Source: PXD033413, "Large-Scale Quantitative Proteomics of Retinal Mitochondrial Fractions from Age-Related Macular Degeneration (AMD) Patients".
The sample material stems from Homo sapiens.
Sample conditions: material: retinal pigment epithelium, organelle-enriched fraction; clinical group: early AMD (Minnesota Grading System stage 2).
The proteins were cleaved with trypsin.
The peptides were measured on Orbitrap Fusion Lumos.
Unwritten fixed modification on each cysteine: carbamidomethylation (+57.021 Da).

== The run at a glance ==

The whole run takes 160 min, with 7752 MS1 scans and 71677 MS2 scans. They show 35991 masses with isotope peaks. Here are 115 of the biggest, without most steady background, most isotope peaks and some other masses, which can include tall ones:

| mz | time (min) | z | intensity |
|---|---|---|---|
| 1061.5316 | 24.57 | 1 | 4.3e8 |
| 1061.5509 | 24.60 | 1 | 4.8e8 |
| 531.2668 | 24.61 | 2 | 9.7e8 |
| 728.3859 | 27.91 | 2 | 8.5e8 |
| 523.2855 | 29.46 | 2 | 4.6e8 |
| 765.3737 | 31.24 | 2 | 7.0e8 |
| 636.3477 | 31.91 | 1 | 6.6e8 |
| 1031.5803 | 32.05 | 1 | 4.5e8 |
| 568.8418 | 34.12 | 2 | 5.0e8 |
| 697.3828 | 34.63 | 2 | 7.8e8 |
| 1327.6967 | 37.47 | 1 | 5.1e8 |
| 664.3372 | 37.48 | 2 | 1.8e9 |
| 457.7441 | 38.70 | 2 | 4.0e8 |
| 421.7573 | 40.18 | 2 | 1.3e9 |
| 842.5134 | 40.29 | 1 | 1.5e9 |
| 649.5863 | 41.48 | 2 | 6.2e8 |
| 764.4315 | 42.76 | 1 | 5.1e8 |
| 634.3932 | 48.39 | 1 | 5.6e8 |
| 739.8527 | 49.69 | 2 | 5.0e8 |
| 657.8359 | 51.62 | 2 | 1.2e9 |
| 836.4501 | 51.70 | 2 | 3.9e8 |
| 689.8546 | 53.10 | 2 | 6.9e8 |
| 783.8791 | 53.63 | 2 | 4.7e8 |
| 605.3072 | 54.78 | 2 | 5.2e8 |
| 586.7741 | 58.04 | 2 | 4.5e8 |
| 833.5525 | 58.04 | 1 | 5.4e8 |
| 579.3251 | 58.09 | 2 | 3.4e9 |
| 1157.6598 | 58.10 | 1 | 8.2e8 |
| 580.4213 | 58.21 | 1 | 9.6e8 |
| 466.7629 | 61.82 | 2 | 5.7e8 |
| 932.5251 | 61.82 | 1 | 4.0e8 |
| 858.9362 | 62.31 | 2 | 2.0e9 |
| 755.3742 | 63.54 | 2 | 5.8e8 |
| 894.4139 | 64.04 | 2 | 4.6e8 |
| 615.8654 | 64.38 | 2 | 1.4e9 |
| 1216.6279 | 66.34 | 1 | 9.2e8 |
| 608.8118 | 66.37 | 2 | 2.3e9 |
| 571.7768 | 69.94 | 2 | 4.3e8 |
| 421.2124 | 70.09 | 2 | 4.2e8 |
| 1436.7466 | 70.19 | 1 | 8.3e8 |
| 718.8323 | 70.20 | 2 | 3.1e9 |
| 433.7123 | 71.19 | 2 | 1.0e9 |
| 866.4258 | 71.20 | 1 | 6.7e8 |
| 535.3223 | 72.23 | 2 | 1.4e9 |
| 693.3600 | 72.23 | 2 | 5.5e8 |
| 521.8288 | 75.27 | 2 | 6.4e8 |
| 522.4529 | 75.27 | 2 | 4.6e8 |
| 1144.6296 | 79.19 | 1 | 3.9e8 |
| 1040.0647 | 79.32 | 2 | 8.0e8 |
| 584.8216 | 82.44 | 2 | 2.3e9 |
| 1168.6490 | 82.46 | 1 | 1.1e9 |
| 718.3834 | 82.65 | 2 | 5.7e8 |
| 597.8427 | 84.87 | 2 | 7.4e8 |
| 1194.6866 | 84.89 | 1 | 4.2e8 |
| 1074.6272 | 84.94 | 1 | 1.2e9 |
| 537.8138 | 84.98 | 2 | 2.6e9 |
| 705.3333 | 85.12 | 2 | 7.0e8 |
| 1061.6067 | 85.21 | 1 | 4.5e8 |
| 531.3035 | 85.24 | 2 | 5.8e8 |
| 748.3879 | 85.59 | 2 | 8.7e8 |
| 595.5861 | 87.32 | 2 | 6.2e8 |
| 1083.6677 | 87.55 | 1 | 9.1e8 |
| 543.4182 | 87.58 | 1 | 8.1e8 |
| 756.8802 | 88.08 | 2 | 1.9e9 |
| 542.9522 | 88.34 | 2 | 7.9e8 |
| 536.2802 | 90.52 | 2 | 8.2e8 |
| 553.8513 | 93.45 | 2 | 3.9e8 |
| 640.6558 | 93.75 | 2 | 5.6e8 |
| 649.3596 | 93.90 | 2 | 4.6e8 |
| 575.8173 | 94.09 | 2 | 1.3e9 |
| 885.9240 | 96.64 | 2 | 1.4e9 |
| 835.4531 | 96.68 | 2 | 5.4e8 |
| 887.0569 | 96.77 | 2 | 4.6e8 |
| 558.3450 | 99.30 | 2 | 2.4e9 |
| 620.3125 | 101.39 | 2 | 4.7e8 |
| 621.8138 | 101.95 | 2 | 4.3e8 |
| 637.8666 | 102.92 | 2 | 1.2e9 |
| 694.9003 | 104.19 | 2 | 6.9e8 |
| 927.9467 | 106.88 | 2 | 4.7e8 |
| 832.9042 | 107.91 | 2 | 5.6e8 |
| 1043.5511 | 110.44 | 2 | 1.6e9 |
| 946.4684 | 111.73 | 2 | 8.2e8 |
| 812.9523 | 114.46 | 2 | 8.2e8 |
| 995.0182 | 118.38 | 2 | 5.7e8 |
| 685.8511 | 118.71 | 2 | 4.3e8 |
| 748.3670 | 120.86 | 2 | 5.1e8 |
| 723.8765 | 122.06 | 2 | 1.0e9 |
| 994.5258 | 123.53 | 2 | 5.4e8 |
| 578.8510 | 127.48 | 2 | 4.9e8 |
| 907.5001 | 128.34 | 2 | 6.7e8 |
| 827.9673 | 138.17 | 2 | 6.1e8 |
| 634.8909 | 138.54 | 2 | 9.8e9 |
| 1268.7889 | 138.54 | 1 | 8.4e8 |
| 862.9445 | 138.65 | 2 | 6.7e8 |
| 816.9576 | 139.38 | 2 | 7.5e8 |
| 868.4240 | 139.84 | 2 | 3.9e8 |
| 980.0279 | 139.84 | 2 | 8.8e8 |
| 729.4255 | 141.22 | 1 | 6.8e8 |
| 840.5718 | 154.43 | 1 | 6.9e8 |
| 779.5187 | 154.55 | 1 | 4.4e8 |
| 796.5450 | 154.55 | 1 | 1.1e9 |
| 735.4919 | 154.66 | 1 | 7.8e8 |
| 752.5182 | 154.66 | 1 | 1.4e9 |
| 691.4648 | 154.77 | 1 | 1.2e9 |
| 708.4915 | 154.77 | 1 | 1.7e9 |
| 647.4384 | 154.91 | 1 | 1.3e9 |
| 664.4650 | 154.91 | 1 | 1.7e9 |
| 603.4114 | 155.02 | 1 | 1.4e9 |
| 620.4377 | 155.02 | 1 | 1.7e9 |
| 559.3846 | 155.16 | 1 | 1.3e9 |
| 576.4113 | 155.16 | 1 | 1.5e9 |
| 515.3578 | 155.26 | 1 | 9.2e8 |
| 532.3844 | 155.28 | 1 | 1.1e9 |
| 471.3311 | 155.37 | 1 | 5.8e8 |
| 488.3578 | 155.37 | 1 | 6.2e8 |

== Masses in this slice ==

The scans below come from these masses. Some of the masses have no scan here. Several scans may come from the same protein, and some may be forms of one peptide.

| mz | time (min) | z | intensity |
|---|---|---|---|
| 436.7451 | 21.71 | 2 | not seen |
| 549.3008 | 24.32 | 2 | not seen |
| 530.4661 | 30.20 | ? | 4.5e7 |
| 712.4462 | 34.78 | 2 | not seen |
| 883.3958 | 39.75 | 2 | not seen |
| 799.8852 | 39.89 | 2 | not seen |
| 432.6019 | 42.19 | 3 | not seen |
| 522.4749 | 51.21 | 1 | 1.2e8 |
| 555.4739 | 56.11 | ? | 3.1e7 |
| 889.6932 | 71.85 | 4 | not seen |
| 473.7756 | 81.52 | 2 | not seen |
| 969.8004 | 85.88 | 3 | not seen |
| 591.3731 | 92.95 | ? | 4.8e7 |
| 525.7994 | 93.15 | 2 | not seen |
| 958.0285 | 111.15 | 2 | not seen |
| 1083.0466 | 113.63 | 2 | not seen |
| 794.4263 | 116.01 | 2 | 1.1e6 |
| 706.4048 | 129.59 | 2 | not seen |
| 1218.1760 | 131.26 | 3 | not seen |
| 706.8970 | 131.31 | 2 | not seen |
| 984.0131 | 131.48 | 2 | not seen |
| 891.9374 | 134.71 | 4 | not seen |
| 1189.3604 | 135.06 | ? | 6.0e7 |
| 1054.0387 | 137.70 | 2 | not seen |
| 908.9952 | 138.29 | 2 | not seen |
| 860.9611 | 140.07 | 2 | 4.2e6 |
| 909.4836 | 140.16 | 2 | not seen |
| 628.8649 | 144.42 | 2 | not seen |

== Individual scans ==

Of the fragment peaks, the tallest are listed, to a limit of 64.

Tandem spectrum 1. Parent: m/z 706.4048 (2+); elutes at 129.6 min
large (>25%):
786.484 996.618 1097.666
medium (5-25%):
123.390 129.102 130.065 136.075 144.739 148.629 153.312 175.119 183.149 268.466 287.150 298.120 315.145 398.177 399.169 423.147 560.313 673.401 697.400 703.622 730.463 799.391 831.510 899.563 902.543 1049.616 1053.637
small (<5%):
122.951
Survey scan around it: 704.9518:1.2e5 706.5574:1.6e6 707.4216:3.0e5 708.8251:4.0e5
Top candidate: QWTPLIILANSR, probability 99%
Protein: Diacylglycerol kinase epsilon (DGKE, P52429)
Fragment matches:
y1: 175.119
a2: 287.150
b2-NH3: 298.120
b2: 315.145
b3-H2O: 398.177
b3-NH3: 399.169
y5: 560.313
y6: 673.401
precursor-H2O(2+): 697.400
y7: 786.484
y8: 899.563
y9: 996.618
y10: 1097.666

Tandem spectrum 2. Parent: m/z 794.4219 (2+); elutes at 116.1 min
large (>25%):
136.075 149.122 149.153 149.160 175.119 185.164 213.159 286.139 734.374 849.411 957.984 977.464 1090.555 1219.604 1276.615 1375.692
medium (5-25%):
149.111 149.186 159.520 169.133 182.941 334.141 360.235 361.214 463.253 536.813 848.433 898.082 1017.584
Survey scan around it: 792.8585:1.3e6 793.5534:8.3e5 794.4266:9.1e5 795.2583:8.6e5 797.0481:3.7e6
Top candidate: LVVGELQDELMSVR, probability 99%
Protein: EVI5-like protein (EVI5L, Q96CN4)
Fragment matches:
y1: 175.119
a2: 185.164
b2: 213.159
internal VGE: 286.139
y3: 361.214
y6: 734.374
y7: 849.411
y8: 977.464
y9: 1090.555
y10: 1219.604
y11: 1276.615
y12: 1375.692

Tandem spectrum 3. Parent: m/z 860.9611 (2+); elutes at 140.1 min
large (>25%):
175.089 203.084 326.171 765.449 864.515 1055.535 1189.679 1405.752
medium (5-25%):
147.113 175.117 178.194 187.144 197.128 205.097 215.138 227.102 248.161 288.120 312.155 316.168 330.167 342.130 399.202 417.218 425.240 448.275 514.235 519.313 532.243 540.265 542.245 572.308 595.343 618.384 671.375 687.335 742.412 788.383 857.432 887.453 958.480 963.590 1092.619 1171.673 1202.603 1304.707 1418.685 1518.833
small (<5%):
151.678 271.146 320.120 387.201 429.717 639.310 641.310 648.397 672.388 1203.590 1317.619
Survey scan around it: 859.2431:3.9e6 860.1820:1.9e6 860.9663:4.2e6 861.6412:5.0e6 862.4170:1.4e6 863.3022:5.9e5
Top candidate: AMITDPEVVFVASLTK, probability 99%
Protein: Intermembrane lipid transfer protein VPS13C (VPS13C, Q709C8)
Fragment matches:
y1: 147.113
a2: 175.089
internal IT-CO: 187.144
internal IT-H2O: 197.128
b2: 203.084
internal IT: 215.138
internal PE: 227.102
y2: 248.161
internal ITD-H2O: 312.155
b3: 316.168
internal PEV: 326.171
internal ITD: 330.167
internal DPE: 342.130
b4-H2O: 399.202
b4: 417.218
internal PEVV: 425.240
y4: 448.275
b5-H2O: 514.235
y5: 519.313
b5: 532.243
internal PEVVF: 572.308
y11(2+): 595.343
y6: 618.384
internal PEVVFV: 671.375
y7: 765.449
y8: 864.515
y9: 963.590
y10: 1092.619
y11-H2O: 1171.673
y11: 1189.679
b11: 1202.603
y12: 1304.707
y13: 1405.752
y14: 1518.833

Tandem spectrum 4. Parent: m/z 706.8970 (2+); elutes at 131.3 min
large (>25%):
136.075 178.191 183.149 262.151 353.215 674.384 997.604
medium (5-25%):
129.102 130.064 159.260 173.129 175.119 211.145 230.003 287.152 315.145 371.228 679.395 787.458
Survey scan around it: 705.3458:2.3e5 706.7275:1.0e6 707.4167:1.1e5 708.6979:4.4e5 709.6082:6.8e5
Relative to scan 1, the neutral mass is about 0.98 Da heavier. Shared peaks include scan 1's b2 and y1. Moved by the same mass: scan 1's y6 to 674.384, y7 to 787.458, y9 to 997.604.
Top candidate: QWTPLIILAN[Deamidated]SR, probability 98%
Protein: Diacylglycerol kinase epsilon (DGKE, P52429)
Fragment matches:
y1: 175.119
internal PL-CO: 183.149
internal PL: 211.145
y2: 262.151
a2: 287.152
b2: 315.145
y6: 674.384
y7: 787.458
y9: 997.604

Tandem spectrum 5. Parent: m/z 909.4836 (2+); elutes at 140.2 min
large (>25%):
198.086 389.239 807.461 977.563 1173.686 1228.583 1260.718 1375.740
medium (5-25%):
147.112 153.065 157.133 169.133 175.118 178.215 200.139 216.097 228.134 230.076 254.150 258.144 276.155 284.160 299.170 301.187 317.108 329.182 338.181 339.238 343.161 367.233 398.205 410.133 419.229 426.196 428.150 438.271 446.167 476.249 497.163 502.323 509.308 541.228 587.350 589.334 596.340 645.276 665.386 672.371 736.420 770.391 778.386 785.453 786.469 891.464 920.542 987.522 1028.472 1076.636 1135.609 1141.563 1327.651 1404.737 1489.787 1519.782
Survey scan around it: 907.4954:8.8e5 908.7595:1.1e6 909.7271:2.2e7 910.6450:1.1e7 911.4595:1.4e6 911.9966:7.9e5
Top candidate: GSALNDSPVGLAAYILEK, probability 99%
Protein: Epoxide hydrolase 1 (EPHX1, P07099)
Fragment matches:
y1: 147.112
b3-H2O: 198.086
internal LN-CO: 200.139
b3: 216.097
internal LN: 228.134
internal ND: 230.076
internal PVG: 254.150
y2-H2O: 258.144
y2: 276.155
internal SPV: 284.160
internal ALN: 299.170
a4: 301.187
internal NDS: 317.108
b4: 329.182
internal LND: 343.161
internal PVGL: 367.233
y3: 389.239
internal LAAY: 419.229
b5-NH3: 426.196
internal PVGLA: 438.271
y4: 502.323
internal PVGLAA: 509.308
b6-NH3: 541.228
y11(2+): 587.350
b7: 645.276
y5: 665.386
y6: 736.420
y7: 807.461
y8: 920.542
y9: 977.563
y10: 1076.636
y11: 1173.686
y12: 1260.718
y13: 1375.740
y14: 1489.787

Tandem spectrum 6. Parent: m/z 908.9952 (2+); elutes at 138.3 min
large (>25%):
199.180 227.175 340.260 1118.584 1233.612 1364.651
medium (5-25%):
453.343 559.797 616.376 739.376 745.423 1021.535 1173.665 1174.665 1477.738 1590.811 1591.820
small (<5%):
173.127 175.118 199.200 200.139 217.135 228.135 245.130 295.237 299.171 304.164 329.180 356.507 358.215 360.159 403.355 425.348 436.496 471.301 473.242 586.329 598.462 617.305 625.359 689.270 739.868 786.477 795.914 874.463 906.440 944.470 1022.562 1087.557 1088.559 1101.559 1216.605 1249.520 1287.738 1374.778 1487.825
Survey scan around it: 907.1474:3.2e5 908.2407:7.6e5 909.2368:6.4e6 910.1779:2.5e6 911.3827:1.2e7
Top candidate: LIILMDPFEEALKER, probability 99%
Protein: Long-chain-fatty-acid--CoA ligase 6 (ACSL6, Q9UKU0)
Fragment matches:
y1: 175.118
a2: 199.180
internal LM-CO: 217.135
b2: 227.175
internal LM: 245.130
y2: 304.164
b3: 340.260
internal ILM: 358.215
internal LMD: 360.159
a4: 425.348
b4: 453.343
internal IILM: 471.301
internal ILMD: 473.242
y9(2+): 559.797
y5: 616.376
y10(2+): 617.305
y12(2+): 739.376
y6: 745.423
y13(2+): 795.914
y7: 874.463
y8: 1021.535
y9-NH3: 1101.559
y9: 1118.584
y10: 1233.612
y11: 1364.651
y12: 1477.738
y13: 1590.811
y13 iso1: 1591.820

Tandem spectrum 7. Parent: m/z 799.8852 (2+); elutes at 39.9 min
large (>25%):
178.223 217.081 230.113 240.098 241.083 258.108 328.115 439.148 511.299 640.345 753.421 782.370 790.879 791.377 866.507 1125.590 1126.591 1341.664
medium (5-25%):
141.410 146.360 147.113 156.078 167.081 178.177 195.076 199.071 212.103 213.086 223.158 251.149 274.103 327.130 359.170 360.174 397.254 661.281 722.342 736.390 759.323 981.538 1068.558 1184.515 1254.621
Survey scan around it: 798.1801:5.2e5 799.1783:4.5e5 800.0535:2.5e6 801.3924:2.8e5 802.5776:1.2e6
Top candidate: QESEGSDLLENHIK, probability 99%
Protein: Intermembrane lipid transfer protein VPS13C (VPS13C, Q709C8)
Fragment matches:
y1: 147.113
internal ES-H2O: 199.071
internal ES: 217.081
a2: 230.113
b2-H2O: 240.098
b2-NH3: 241.083
internal HI: 251.149
b2: 258.108
internal SEG: 274.103
b3-H2O: 327.130
b3-NH3: 328.115
y3: 397.254
y4: 511.299
y5: 640.345
b12-H2O(2+): 661.281
y6-NH3: 736.390
y6: 753.421
precursor-H2O(2+): 790.879
precursor-NH3(2+): 791.377
y7: 866.507
y8: 981.538
y9: 1068.558
y10: 1125.590
y10 iso1: 1126.591
b11-H2O: 1184.515
y11: 1254.621
y12: 1341.664

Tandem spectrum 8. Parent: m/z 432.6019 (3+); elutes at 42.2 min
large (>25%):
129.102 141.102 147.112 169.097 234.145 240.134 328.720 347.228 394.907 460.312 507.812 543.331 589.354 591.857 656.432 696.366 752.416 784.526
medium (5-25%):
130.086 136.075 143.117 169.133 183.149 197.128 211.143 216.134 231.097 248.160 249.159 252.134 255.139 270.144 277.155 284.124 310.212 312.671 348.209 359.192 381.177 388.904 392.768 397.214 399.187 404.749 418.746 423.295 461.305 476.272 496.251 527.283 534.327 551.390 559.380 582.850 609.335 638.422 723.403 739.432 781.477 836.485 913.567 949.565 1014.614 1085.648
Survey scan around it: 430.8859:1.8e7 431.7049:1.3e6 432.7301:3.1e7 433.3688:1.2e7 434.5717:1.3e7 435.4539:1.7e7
Top candidate: LPATEKPVLLSK, probability 99%
Protein: Hypoxia up-regulated protein 1 (HYOU1, Q9Y4L1)
Fragment matches:
y1-H2O: 129.102
y1-NH3: 130.086
internal PA-CO: 141.102
y1: 147.112
internal PA: 169.097
internal PV-CO: 169.133
a2: 183.149
internal PV: 197.128
b2: 211.143
y2-H2O: 216.134
internal TE: 231.097
y2: 234.145
internal PAT-H2O: 252.134
internal PAT: 270.144
internal PVL: 310.212
y6(2+): 328.720
y3: 347.228
internal TEK: 359.192
y7(2+): 392.768
y11(3+): 394.907
internal PATE: 399.187
b8(2+): 418.746
internal PVLL: 423.295
y4: 460.312
y9(2+): 507.812
internal PATEK: 527.283
y10-H2O(2+): 534.327
y10(2+): 543.331
y5: 559.380
y11-H2O(2+): 582.850
y11(2+): 591.857
y6-H2O: 638.422
y6: 656.432
y7: 784.526
b8: 836.485
y8: 913.567
b9: 949.565
y9: 1014.614
y10: 1085.648

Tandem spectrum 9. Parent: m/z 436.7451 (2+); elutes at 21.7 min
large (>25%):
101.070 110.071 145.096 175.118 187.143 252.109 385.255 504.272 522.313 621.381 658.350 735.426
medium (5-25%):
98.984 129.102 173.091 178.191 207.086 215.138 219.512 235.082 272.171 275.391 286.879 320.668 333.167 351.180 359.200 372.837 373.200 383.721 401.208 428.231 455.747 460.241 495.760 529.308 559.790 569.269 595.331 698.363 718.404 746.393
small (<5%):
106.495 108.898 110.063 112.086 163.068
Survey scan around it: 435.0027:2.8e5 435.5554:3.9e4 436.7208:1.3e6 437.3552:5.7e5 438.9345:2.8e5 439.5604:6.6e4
Top candidate: HNVHPLR, probability 99%
Protein: Solute carrier family 35 member F6 (SLC35F6, Q8N357)
Fragment matches:
Imm-H: 110.071
Imm-R-NH3: 112.086
y1: 175.118
b2-NH3: 235.082
b2: 252.109
b3-H2O: 333.167
b3: 351.180
y3: 385.255
precursor-NH3(2+): 428.231
y4: 522.313
y5: 621.381
y6-NH3: 718.404
y6: 735.426

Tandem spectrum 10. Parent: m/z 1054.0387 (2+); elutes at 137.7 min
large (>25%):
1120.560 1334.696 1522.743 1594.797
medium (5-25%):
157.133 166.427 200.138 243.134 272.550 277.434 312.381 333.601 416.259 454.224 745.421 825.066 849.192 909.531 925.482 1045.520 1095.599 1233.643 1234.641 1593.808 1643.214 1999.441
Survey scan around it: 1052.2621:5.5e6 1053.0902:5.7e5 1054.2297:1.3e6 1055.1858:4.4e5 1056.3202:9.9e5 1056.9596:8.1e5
Top candidate: ALSEIAGMTLPYDTLDQVR[Methyl], probability 35%
Protein: NADH-ubiquinone oxidoreductase 75 kDa subunit, mitochondrial (NDUFS1, P28331), if the peptide is right
Fragment matches:
a2: 157.133
internal EI: 243.134
y3: 416.259
y6: 745.421
precursor-NH3(2+): 1045.520
y9: 1120.560
y10: 1233.643
y10 iso1: 1234.641
y11: 1334.696
y13: 1522.743
y14: 1593.808

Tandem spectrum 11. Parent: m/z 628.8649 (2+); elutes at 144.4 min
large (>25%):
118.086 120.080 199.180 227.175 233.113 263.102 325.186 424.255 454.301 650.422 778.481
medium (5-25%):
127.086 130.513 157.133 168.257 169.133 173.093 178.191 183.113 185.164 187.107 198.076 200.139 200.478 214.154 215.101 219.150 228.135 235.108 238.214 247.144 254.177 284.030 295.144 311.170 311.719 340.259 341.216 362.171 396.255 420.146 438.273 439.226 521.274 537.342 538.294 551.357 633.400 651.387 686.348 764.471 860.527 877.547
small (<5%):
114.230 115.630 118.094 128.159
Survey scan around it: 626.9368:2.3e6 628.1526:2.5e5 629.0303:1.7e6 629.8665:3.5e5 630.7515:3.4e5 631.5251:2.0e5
Top candidate: ILLNPVQVFDV, probability 99%
Protein: Diacylglycerol kinase epsilon (DGKE, P52429)
Fragment matches:
y1: 118.086
Imm-F: 120.080
a2: 199.180
internal LN-CO: 200.139
y2-H2O: 215.101
internal VF-CO: 219.150
b2: 227.175
internal LN: 228.135
y2: 233.113
internal FD-CO: 235.108
internal VF: 247.144
internal FD: 263.102
internal NPV: 311.170
internal LNP: 325.186
b3: 340.259
internal LLN: 341.216
y3-H2O: 362.171
internal LNPV: 424.255
internal LLNP: 438.273
internal NPVQ: 439.226
b4: 454.301
b5: 551.357
b6-NH3: 633.400
b6: 650.422
internal PVQVFD: 686.348
b7: 778.481
b8-NH3: 860.527
b8: 877.547

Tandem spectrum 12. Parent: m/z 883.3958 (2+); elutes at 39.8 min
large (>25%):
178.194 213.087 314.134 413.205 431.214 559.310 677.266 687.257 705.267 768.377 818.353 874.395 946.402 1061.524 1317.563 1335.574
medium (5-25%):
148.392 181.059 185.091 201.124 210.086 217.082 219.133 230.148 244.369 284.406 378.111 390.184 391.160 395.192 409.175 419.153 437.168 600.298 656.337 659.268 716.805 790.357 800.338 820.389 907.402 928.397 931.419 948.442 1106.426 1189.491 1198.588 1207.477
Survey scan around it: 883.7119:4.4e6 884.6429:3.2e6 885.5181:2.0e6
Top candidate: ESGYMHIQCTKPDTV, probability 99%
Protein: Epoxide hydrolase 1 (EPHX1, P07099)
Fragment matches:
internal PD-CO: 185.091
y2-H2O: 201.124
internal PD: 213.087
b2: 217.082
y2: 219.133
internal TK: 230.148
internal PDT: 314.134
y4-H2O: 413.205
b4-H2O: 419.153
y4: 431.214
b4: 437.168
y5: 559.310
a6: 677.266
b6-H2O: 687.257
b6: 705.267
a7: 790.357
b7-H2O: 800.338
b7: 818.353
y7: 820.389
precursor-H2O(2+): 874.395
b8-H2O: 928.397
y8-NH3: 931.419
b8: 946.402
y8: 948.442
y9: 1061.524
b9: 1106.426
b10-H2O: 1189.491
y10: 1198.588
b10: 1207.477
b11-H2O: 1317.563
b11: 1335.574

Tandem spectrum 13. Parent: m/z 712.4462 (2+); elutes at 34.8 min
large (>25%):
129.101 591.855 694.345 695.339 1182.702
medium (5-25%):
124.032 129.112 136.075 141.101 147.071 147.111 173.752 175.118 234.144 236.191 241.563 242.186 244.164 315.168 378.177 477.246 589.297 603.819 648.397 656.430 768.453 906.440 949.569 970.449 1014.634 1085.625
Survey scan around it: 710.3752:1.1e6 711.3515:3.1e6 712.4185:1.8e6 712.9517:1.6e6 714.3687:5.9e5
Relative to scan 8, this peptide measures about 128.09 Da heavier. Recurring here: that scan's y1, y2, y6 and y11(2+).
Top candidate: KLPATEKPVLLSK, probability 99%
Protein: Hypoxia up-regulated protein 1 (HYOU1, Q9Y4L1)
Fragment matches:
y1-H2O: 129.101
y1: 147.111
y2: 234.144
b2: 242.186
y11(2+): 591.855
y12(2+): 648.397
y6: 656.430
b7: 768.453
y11: 1182.702

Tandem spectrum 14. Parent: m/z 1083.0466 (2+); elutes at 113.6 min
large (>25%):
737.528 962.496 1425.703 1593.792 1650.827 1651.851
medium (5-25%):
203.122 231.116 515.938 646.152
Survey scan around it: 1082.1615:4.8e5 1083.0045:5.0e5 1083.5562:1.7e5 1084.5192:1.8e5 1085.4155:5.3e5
Top candidate: MVANVGPASYNVEETLTTLR, probability 90%
Protein: Kinesin-like protein KIF3B (KIF3B, O15066)
Fragment matches:
a2: 203.122
b2: 231.116
y8: 962.496
y12: 1425.703
y14: 1593.792
y15: 1650.827

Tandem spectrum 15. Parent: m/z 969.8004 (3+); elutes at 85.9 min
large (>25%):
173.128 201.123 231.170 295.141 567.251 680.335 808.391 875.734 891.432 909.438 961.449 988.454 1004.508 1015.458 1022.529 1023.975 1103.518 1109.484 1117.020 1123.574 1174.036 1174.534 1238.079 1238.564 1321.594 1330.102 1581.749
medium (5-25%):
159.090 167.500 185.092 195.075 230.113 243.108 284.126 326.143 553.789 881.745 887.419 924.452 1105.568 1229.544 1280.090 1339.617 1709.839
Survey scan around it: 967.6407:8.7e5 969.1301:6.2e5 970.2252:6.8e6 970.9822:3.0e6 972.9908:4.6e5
Top candidate: DSVQHLQTLTQSGADQHEAWNQTTVI, probability 99%
Protein: Peroxisomal acyl-coenzyme A oxidase 2 (ACOX2, Q99424)
Fragment matches:
Imm-W: 159.090
internal TV-CO: 173.128
internal TV: 201.123
internal QT: 230.113
y2: 231.170
internal NQ: 243.108
b5(2+): 284.126
b5: 567.251
b6: 680.335
b7: 808.391
b8-H2O: 891.432
b8: 909.438
b18(2+): 988.454
b9-H2O: 1004.508
b19-NH3(2+): 1015.458
b9: 1022.529
b19(2+): 1023.975
b10-H2O: 1105.568
b20(2+): 1117.020
b10: 1123.574
b21(2+): 1174.036
b21(2+) iso1: 1174.534
b22-NH3(2+): 1229.544
b22(2+): 1238.079
b23-NH3(2+): 1280.090
b24-H2O(2+): 1330.102
b15: 1581.749

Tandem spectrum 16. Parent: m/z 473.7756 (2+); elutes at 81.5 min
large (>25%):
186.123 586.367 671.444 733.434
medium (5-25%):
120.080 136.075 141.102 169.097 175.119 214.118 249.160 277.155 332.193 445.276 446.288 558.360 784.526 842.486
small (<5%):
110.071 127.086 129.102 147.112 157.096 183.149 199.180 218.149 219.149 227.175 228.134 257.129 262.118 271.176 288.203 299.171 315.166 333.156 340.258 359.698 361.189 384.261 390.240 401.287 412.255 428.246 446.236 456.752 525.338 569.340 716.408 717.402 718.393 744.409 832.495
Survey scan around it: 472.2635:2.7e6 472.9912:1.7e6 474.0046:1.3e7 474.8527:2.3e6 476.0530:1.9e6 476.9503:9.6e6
Top candidate: NVFNALIR, probability 99%
Protein: Mitochondrial 2-oxoglutarate/malate carrier protein (SLC25A11, Q02978)
Fragment matches:
Imm-F: 120.080
y1: 175.119
a2: 186.123
internal LI-CO: 199.180
b2: 214.118
internal LI: 227.175
internal FN: 262.118
y2-NH3: 271.176
y2: 288.203
internal NAL: 299.171
internal FNA: 333.156
b3: 361.189
y3-NH3: 384.261
y3: 401.287
internal NALI: 412.255
internal FNAL: 446.236
y5-NH3: 569.340
y5: 586.367
y6-NH3: 716.408
y6: 733.434
y7: 832.495

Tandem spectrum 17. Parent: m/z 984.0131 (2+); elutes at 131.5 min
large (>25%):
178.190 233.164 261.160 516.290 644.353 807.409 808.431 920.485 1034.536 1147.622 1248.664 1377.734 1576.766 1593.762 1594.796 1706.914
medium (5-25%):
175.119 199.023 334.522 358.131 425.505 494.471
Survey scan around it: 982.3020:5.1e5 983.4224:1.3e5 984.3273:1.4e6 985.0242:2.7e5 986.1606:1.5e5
Top candidate: FLLSEETLNIYQNLNR, probability 99%
Protein: Rod cGMP-specific 3',5'-cyclic phosphodiesterase subunit beta (PDE6B, P35913)
Fragment matches:
y1: 175.119
a2: 233.164
b2: 261.160
y4: 516.290
y5: 644.353
y6: 807.409
y7: 920.485
y8: 1034.536
y9: 1147.622
y10: 1248.664
y11: 1377.734
y13-NH3: 1576.766
y13: 1593.762

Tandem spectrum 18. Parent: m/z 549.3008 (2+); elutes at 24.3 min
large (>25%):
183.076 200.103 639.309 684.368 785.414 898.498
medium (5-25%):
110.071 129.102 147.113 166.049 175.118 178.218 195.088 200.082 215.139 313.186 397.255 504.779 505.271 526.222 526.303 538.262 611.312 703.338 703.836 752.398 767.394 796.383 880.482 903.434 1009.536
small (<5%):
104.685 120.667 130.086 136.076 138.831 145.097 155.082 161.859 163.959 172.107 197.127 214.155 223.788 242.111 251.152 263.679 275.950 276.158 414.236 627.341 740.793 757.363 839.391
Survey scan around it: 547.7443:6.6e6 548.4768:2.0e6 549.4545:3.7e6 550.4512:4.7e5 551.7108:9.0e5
Top candidate: AQITGTEHLK, probability 99%
Protein: PDZ and LIM domain protein 5 (PDLIM5, Q96HC4)
Fragment matches:
Imm-H: 110.071
y1-H2O: 129.102
y1-NH3: 130.086
y1: 147.113
a2: 172.107
b2-NH3: 183.076
internal IT-H2O: 197.127
b2: 200.103
internal IT: 215.139
internal HL: 251.152
b3: 313.186
y3: 397.255
b4: 414.236
y9-H2O(2+): 504.779
y9-NH3(2+): 505.271
y4: 526.303
y5: 627.341
y6: 684.368
y7: 785.414
y8-H2O: 880.482
y8: 898.498
y9-NH3: 1009.536

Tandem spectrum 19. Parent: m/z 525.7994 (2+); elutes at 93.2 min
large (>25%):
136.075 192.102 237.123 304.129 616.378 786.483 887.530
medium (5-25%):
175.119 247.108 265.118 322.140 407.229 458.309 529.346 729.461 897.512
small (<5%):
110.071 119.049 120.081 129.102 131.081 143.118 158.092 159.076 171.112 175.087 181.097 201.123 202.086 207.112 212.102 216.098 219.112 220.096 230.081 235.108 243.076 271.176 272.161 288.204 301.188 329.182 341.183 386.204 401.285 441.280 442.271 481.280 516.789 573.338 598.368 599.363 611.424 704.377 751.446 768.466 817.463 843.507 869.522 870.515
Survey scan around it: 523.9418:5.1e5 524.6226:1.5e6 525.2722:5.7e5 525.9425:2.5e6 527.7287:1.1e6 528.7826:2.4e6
Top candidate: YTGLSAGLLR, probability 99%
Protein: Mitochondrial 2-oxoglutarate/malate carrier protein (SLC25A11, Q02978)
Fragment matches:
internal TG-CO: 131.081
Imm-Y: 136.075
internal GL-CO: 143.118
y1-NH3: 158.092
internal TG: 159.076
internal GL: 171.112
y1: 175.119
internal LS: 201.123
internal SAG: 216.098
a2: 237.123
b2-H2O: 247.108
b2: 265.118
y2-NH3: 271.176
internal TGL: 272.161
y2: 288.204
b3-H2O: 304.129
b3: 322.140
internal GLSA: 329.182
y3: 401.285
y4-NH3: 441.280
y4: 458.309
y5: 529.346
y6-H2O: 598.368
y6: 616.378
y7: 729.461
y8-H2O: 768.466
y8: 786.483
y9-H2O: 869.522
y9: 887.530

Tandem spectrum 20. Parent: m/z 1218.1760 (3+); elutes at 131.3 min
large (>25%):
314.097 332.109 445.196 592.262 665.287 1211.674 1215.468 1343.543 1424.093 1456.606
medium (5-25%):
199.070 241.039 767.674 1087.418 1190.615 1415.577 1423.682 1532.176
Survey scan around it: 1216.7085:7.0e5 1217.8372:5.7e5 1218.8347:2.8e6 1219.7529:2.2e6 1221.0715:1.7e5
Top candidate: DTDLFSQPTYCCVCAQHILQGAFCDCCGLR, probability 90%
Protein: Diacylglycerol kinase epsilon (DGKE, P52429)
Fragment matches:
b2-H2O: 199.070
b3-H2O: 314.097
b3: 332.109
b4: 445.196
b5: 592.262
y5: 665.287
y8: 1087.418
y10: 1215.468
y11: 1343.543
y12: 1456.606

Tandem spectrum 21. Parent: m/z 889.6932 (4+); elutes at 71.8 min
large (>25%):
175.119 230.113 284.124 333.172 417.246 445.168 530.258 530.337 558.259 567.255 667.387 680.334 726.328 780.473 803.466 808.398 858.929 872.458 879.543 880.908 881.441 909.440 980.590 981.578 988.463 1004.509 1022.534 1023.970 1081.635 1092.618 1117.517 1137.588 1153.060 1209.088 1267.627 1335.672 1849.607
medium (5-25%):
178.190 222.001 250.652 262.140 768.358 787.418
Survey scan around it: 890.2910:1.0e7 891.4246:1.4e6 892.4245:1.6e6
Compared with scan 15, the neutral mass is about 648.36 Da heavier. The peaks in common include that scan's b5, b5(2+), b6, b7, b8, b9, b18(2+) and b19(2+). Moved by the same mass: that scan's y2 to 879.543 (y8 here).
Top candidate: DSVQHLQTLTQSGADQHEAWNQTTVIHLQAAK, probability 90%
Protein: Peroxisomal acyl-coenzyme A oxidase 2 (ACOX2, Q99424)
Fragment matches:
internal QT: 230.113
b5(2+): 284.124
y4: 417.246
y5: 530.337
b5: 567.255
y6: 667.387
b6: 680.334
y7: 780.473
b7: 808.398
y8: 879.543
b8: 909.440
y9: 980.590
b18(2+): 988.463
b9-H2O: 1004.509
b9: 1022.534
b19(2+): 1023.970
y10: 1081.635
y21(2+): 1153.060
y23(2+): 1267.627

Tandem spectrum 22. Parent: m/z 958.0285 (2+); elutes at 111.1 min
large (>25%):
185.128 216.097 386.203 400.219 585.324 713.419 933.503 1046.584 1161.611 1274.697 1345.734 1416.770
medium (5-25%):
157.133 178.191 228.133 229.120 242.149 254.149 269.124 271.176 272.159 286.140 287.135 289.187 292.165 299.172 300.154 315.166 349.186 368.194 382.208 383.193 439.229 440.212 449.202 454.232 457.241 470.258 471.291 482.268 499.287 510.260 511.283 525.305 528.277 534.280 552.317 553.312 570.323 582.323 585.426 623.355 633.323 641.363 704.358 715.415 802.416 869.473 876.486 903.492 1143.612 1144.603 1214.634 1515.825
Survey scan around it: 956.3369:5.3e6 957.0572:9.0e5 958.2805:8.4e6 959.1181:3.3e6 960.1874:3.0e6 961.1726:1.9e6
Top candidate: IASQVAALDLGYKPGVEAI, probability 99%
Protein: NADH-ubiquinone oxidoreductase 75 kDa subunit, mitochondrial (NDUFS1, P28331)
Fragment matches:
a2: 157.133
b2: 185.128
internal SQ: 216.097
internal QV: 228.133
internal LD: 229.120
internal VAA: 242.149
b3-H2O: 254.149
internal ASQ-H2O: 269.124
b3: 272.159
internal DLG: 286.140
internal ASQ: 287.135
internal YK: 292.165
internal QVA: 299.172
internal ALD: 300.154
internal SQV: 315.166
internal GYK: 349.186
b4-H2O: 382.208
b4-NH3: 383.193
internal ASQV: 386.203
b4: 400.219
internal DLGY: 449.202
internal PGVEA: 454.232
y5-H2O: 470.258
a5: 471.291
b5: 499.287
b6-H2O: 552.317
b6: 570.323
y6: 585.324
b7-H2O: 623.355
b7: 641.363
y7: 713.419
b9: 869.473
y8: 876.486
y9: 933.503
y10: 1046.584
y11-H2O: 1143.612
y11: 1161.611
y12: 1274.697
y13: 1345.734
y14: 1416.770

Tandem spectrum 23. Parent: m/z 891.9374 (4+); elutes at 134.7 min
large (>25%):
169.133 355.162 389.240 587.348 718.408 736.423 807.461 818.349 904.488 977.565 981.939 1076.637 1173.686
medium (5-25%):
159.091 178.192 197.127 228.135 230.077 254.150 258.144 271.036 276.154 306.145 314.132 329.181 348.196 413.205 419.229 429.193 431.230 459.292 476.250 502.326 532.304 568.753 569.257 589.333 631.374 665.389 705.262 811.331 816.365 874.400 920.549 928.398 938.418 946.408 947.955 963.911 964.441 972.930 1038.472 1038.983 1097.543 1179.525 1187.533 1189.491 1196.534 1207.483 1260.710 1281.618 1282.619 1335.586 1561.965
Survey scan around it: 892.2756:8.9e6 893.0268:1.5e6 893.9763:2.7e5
Relative to scan 5, this peptide measures about 1746.77 Da heavier. The peaks in common include that scan's y6, y7, y8, y9, y10, y11, y11(2+) and y12.
Top candidate: ESGYMHIQCTKPDTVGSALNDSPVGLAAYILEK, probability 99%
Protein: Epoxide hydrolase 1 (EPHX1, P07099)
Fragment matches:
internal PV-CO: 169.133
internal PV: 197.127
internal LN: 228.135
internal ND: 230.077
internal PVG: 254.150
y2-H2O: 258.144
y2: 276.154
internal AAY: 306.145
internal PDT: 314.132
internal GSAL: 329.181
y3: 389.240
internal PDTV: 413.205
internal LAAY: 419.229
y4: 502.326
y11(2+): 587.348
y5: 665.389
b6: 705.262
y6-H2O: 718.408
y6: 736.423
y7: 807.461
b7: 818.349
b15(2+): 874.400
y8: 920.549
b8-H2O: 928.398
b8: 946.408
b18-H2O(2+): 972.930
y9: 977.565
b18(2+): 981.939
b19(2+): 1038.472
b19(2+) iso1: 1038.983
y10: 1076.637
y11: 1173.686
b22-H2O(2+): 1187.533
b10-H2O: 1189.491
b22(2+): 1196.534
b10: 1207.483
y12: 1260.710
b11: 1335.586

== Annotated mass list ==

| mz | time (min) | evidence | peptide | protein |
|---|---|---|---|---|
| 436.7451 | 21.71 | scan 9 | HNVHPLR | SLC35F6 |
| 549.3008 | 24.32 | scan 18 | AQITGTEHLK | PDLIM5 |
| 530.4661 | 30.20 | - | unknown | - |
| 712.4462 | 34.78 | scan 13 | KLPATEKPVLLSK | HYOU1 |
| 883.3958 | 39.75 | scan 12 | ESGYMHIQCTKPDTV | EPHX1 |
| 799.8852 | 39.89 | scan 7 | QESEGSDLLENHIK | VPS13C |
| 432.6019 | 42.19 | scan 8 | LPATEKPVLLSK | HYOU1 |
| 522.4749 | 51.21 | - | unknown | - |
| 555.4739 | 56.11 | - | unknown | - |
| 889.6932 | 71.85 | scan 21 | DSVQHLQTLTQSGADQHEAWNQTTVIHLQAAK | ACOX2 |
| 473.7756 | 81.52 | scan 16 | NVFNALIR | SLC25A11 |
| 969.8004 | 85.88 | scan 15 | DSVQHLQTLTQSGADQHEAWNQTTVI | ACOX2 |
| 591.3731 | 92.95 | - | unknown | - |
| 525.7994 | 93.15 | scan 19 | YTGLSAGLLR | SLC25A11 |
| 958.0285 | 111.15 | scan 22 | IASQVAALDLGYKPGVEAI | NDUFS1 |
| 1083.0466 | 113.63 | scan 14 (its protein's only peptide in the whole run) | MVANVGPASYNVEETLTTLR | KIF3B (rests on one peptide) |
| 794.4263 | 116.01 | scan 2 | LVVGELQDELMSVR | EVI5L |
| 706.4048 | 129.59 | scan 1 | QWTPLIILANSR | DGKE |
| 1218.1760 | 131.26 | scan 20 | DTDLFSQPTYCCVCAQHILQGAFCDCCGLR | DGKE |
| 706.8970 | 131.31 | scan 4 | QWTPLIILAN[Deamidated]SR | DGKE |
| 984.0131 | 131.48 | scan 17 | FLLSEETLNIYQNLNR | PDE6B |
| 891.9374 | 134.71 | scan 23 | ESGYMHIQCTKPDTVGSALNDSPVGLAAYILEK | EPHX1 |
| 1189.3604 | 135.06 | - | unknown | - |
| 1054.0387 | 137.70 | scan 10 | ALSEIAGMTLPYDTLDQVR[Methyl] (only a guess) | NDUFS1, if the peptide is right |
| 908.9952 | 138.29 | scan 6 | LIILMDPFEEALKER | ACSL6 |
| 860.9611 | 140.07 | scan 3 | AMITDPEVVFVASLTK | VPS13C |
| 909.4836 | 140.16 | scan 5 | GSALNDSPVGLAAYILEK | EPHX1 |
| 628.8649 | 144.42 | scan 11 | ILLNPVQVFDV | DGKE |

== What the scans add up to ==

- Scans 1, 4, 11 and 20: 3 peptides of Diacylglycerol kinase epsilon (DGKE, P52429). These scans cover residues 64-93, 216-227 and 242-252 of its 567 residues.
- Scans 3 and 7: 2 peptides of Intermembrane lipid transfer protein VPS13C (VPS13C, Q709C8). These scans cover residues 2107-2122 and 3612-3625 of its 3753 residues.
- Scans 5, 12 and 23: 3 peptides of Epoxide hydrolase 1 (EPHX1, P07099). These scans cover residues 296-328 of its 455 residues.
- Scans 8 and 13: 2 peptides of Hypoxia up-regulated protein 1 (HYOU1, Q9Y4L1). These scans cover residues 877-889 of its 999 residues.
- Scans 15 and 21: 2 peptides of Peroxisomal acyl-coenzyme A oxidase 2 (ACOX2, Q99424). These scans cover residues 513-544 of its 681 residues.
- Scans 16 and 19: 2 peptides of Mitochondrial 2-oxoglutarate/malate carrier protein (SLC25A11, Q02978). These scans cover residues 81-90 and 163-170 of its 314 residues.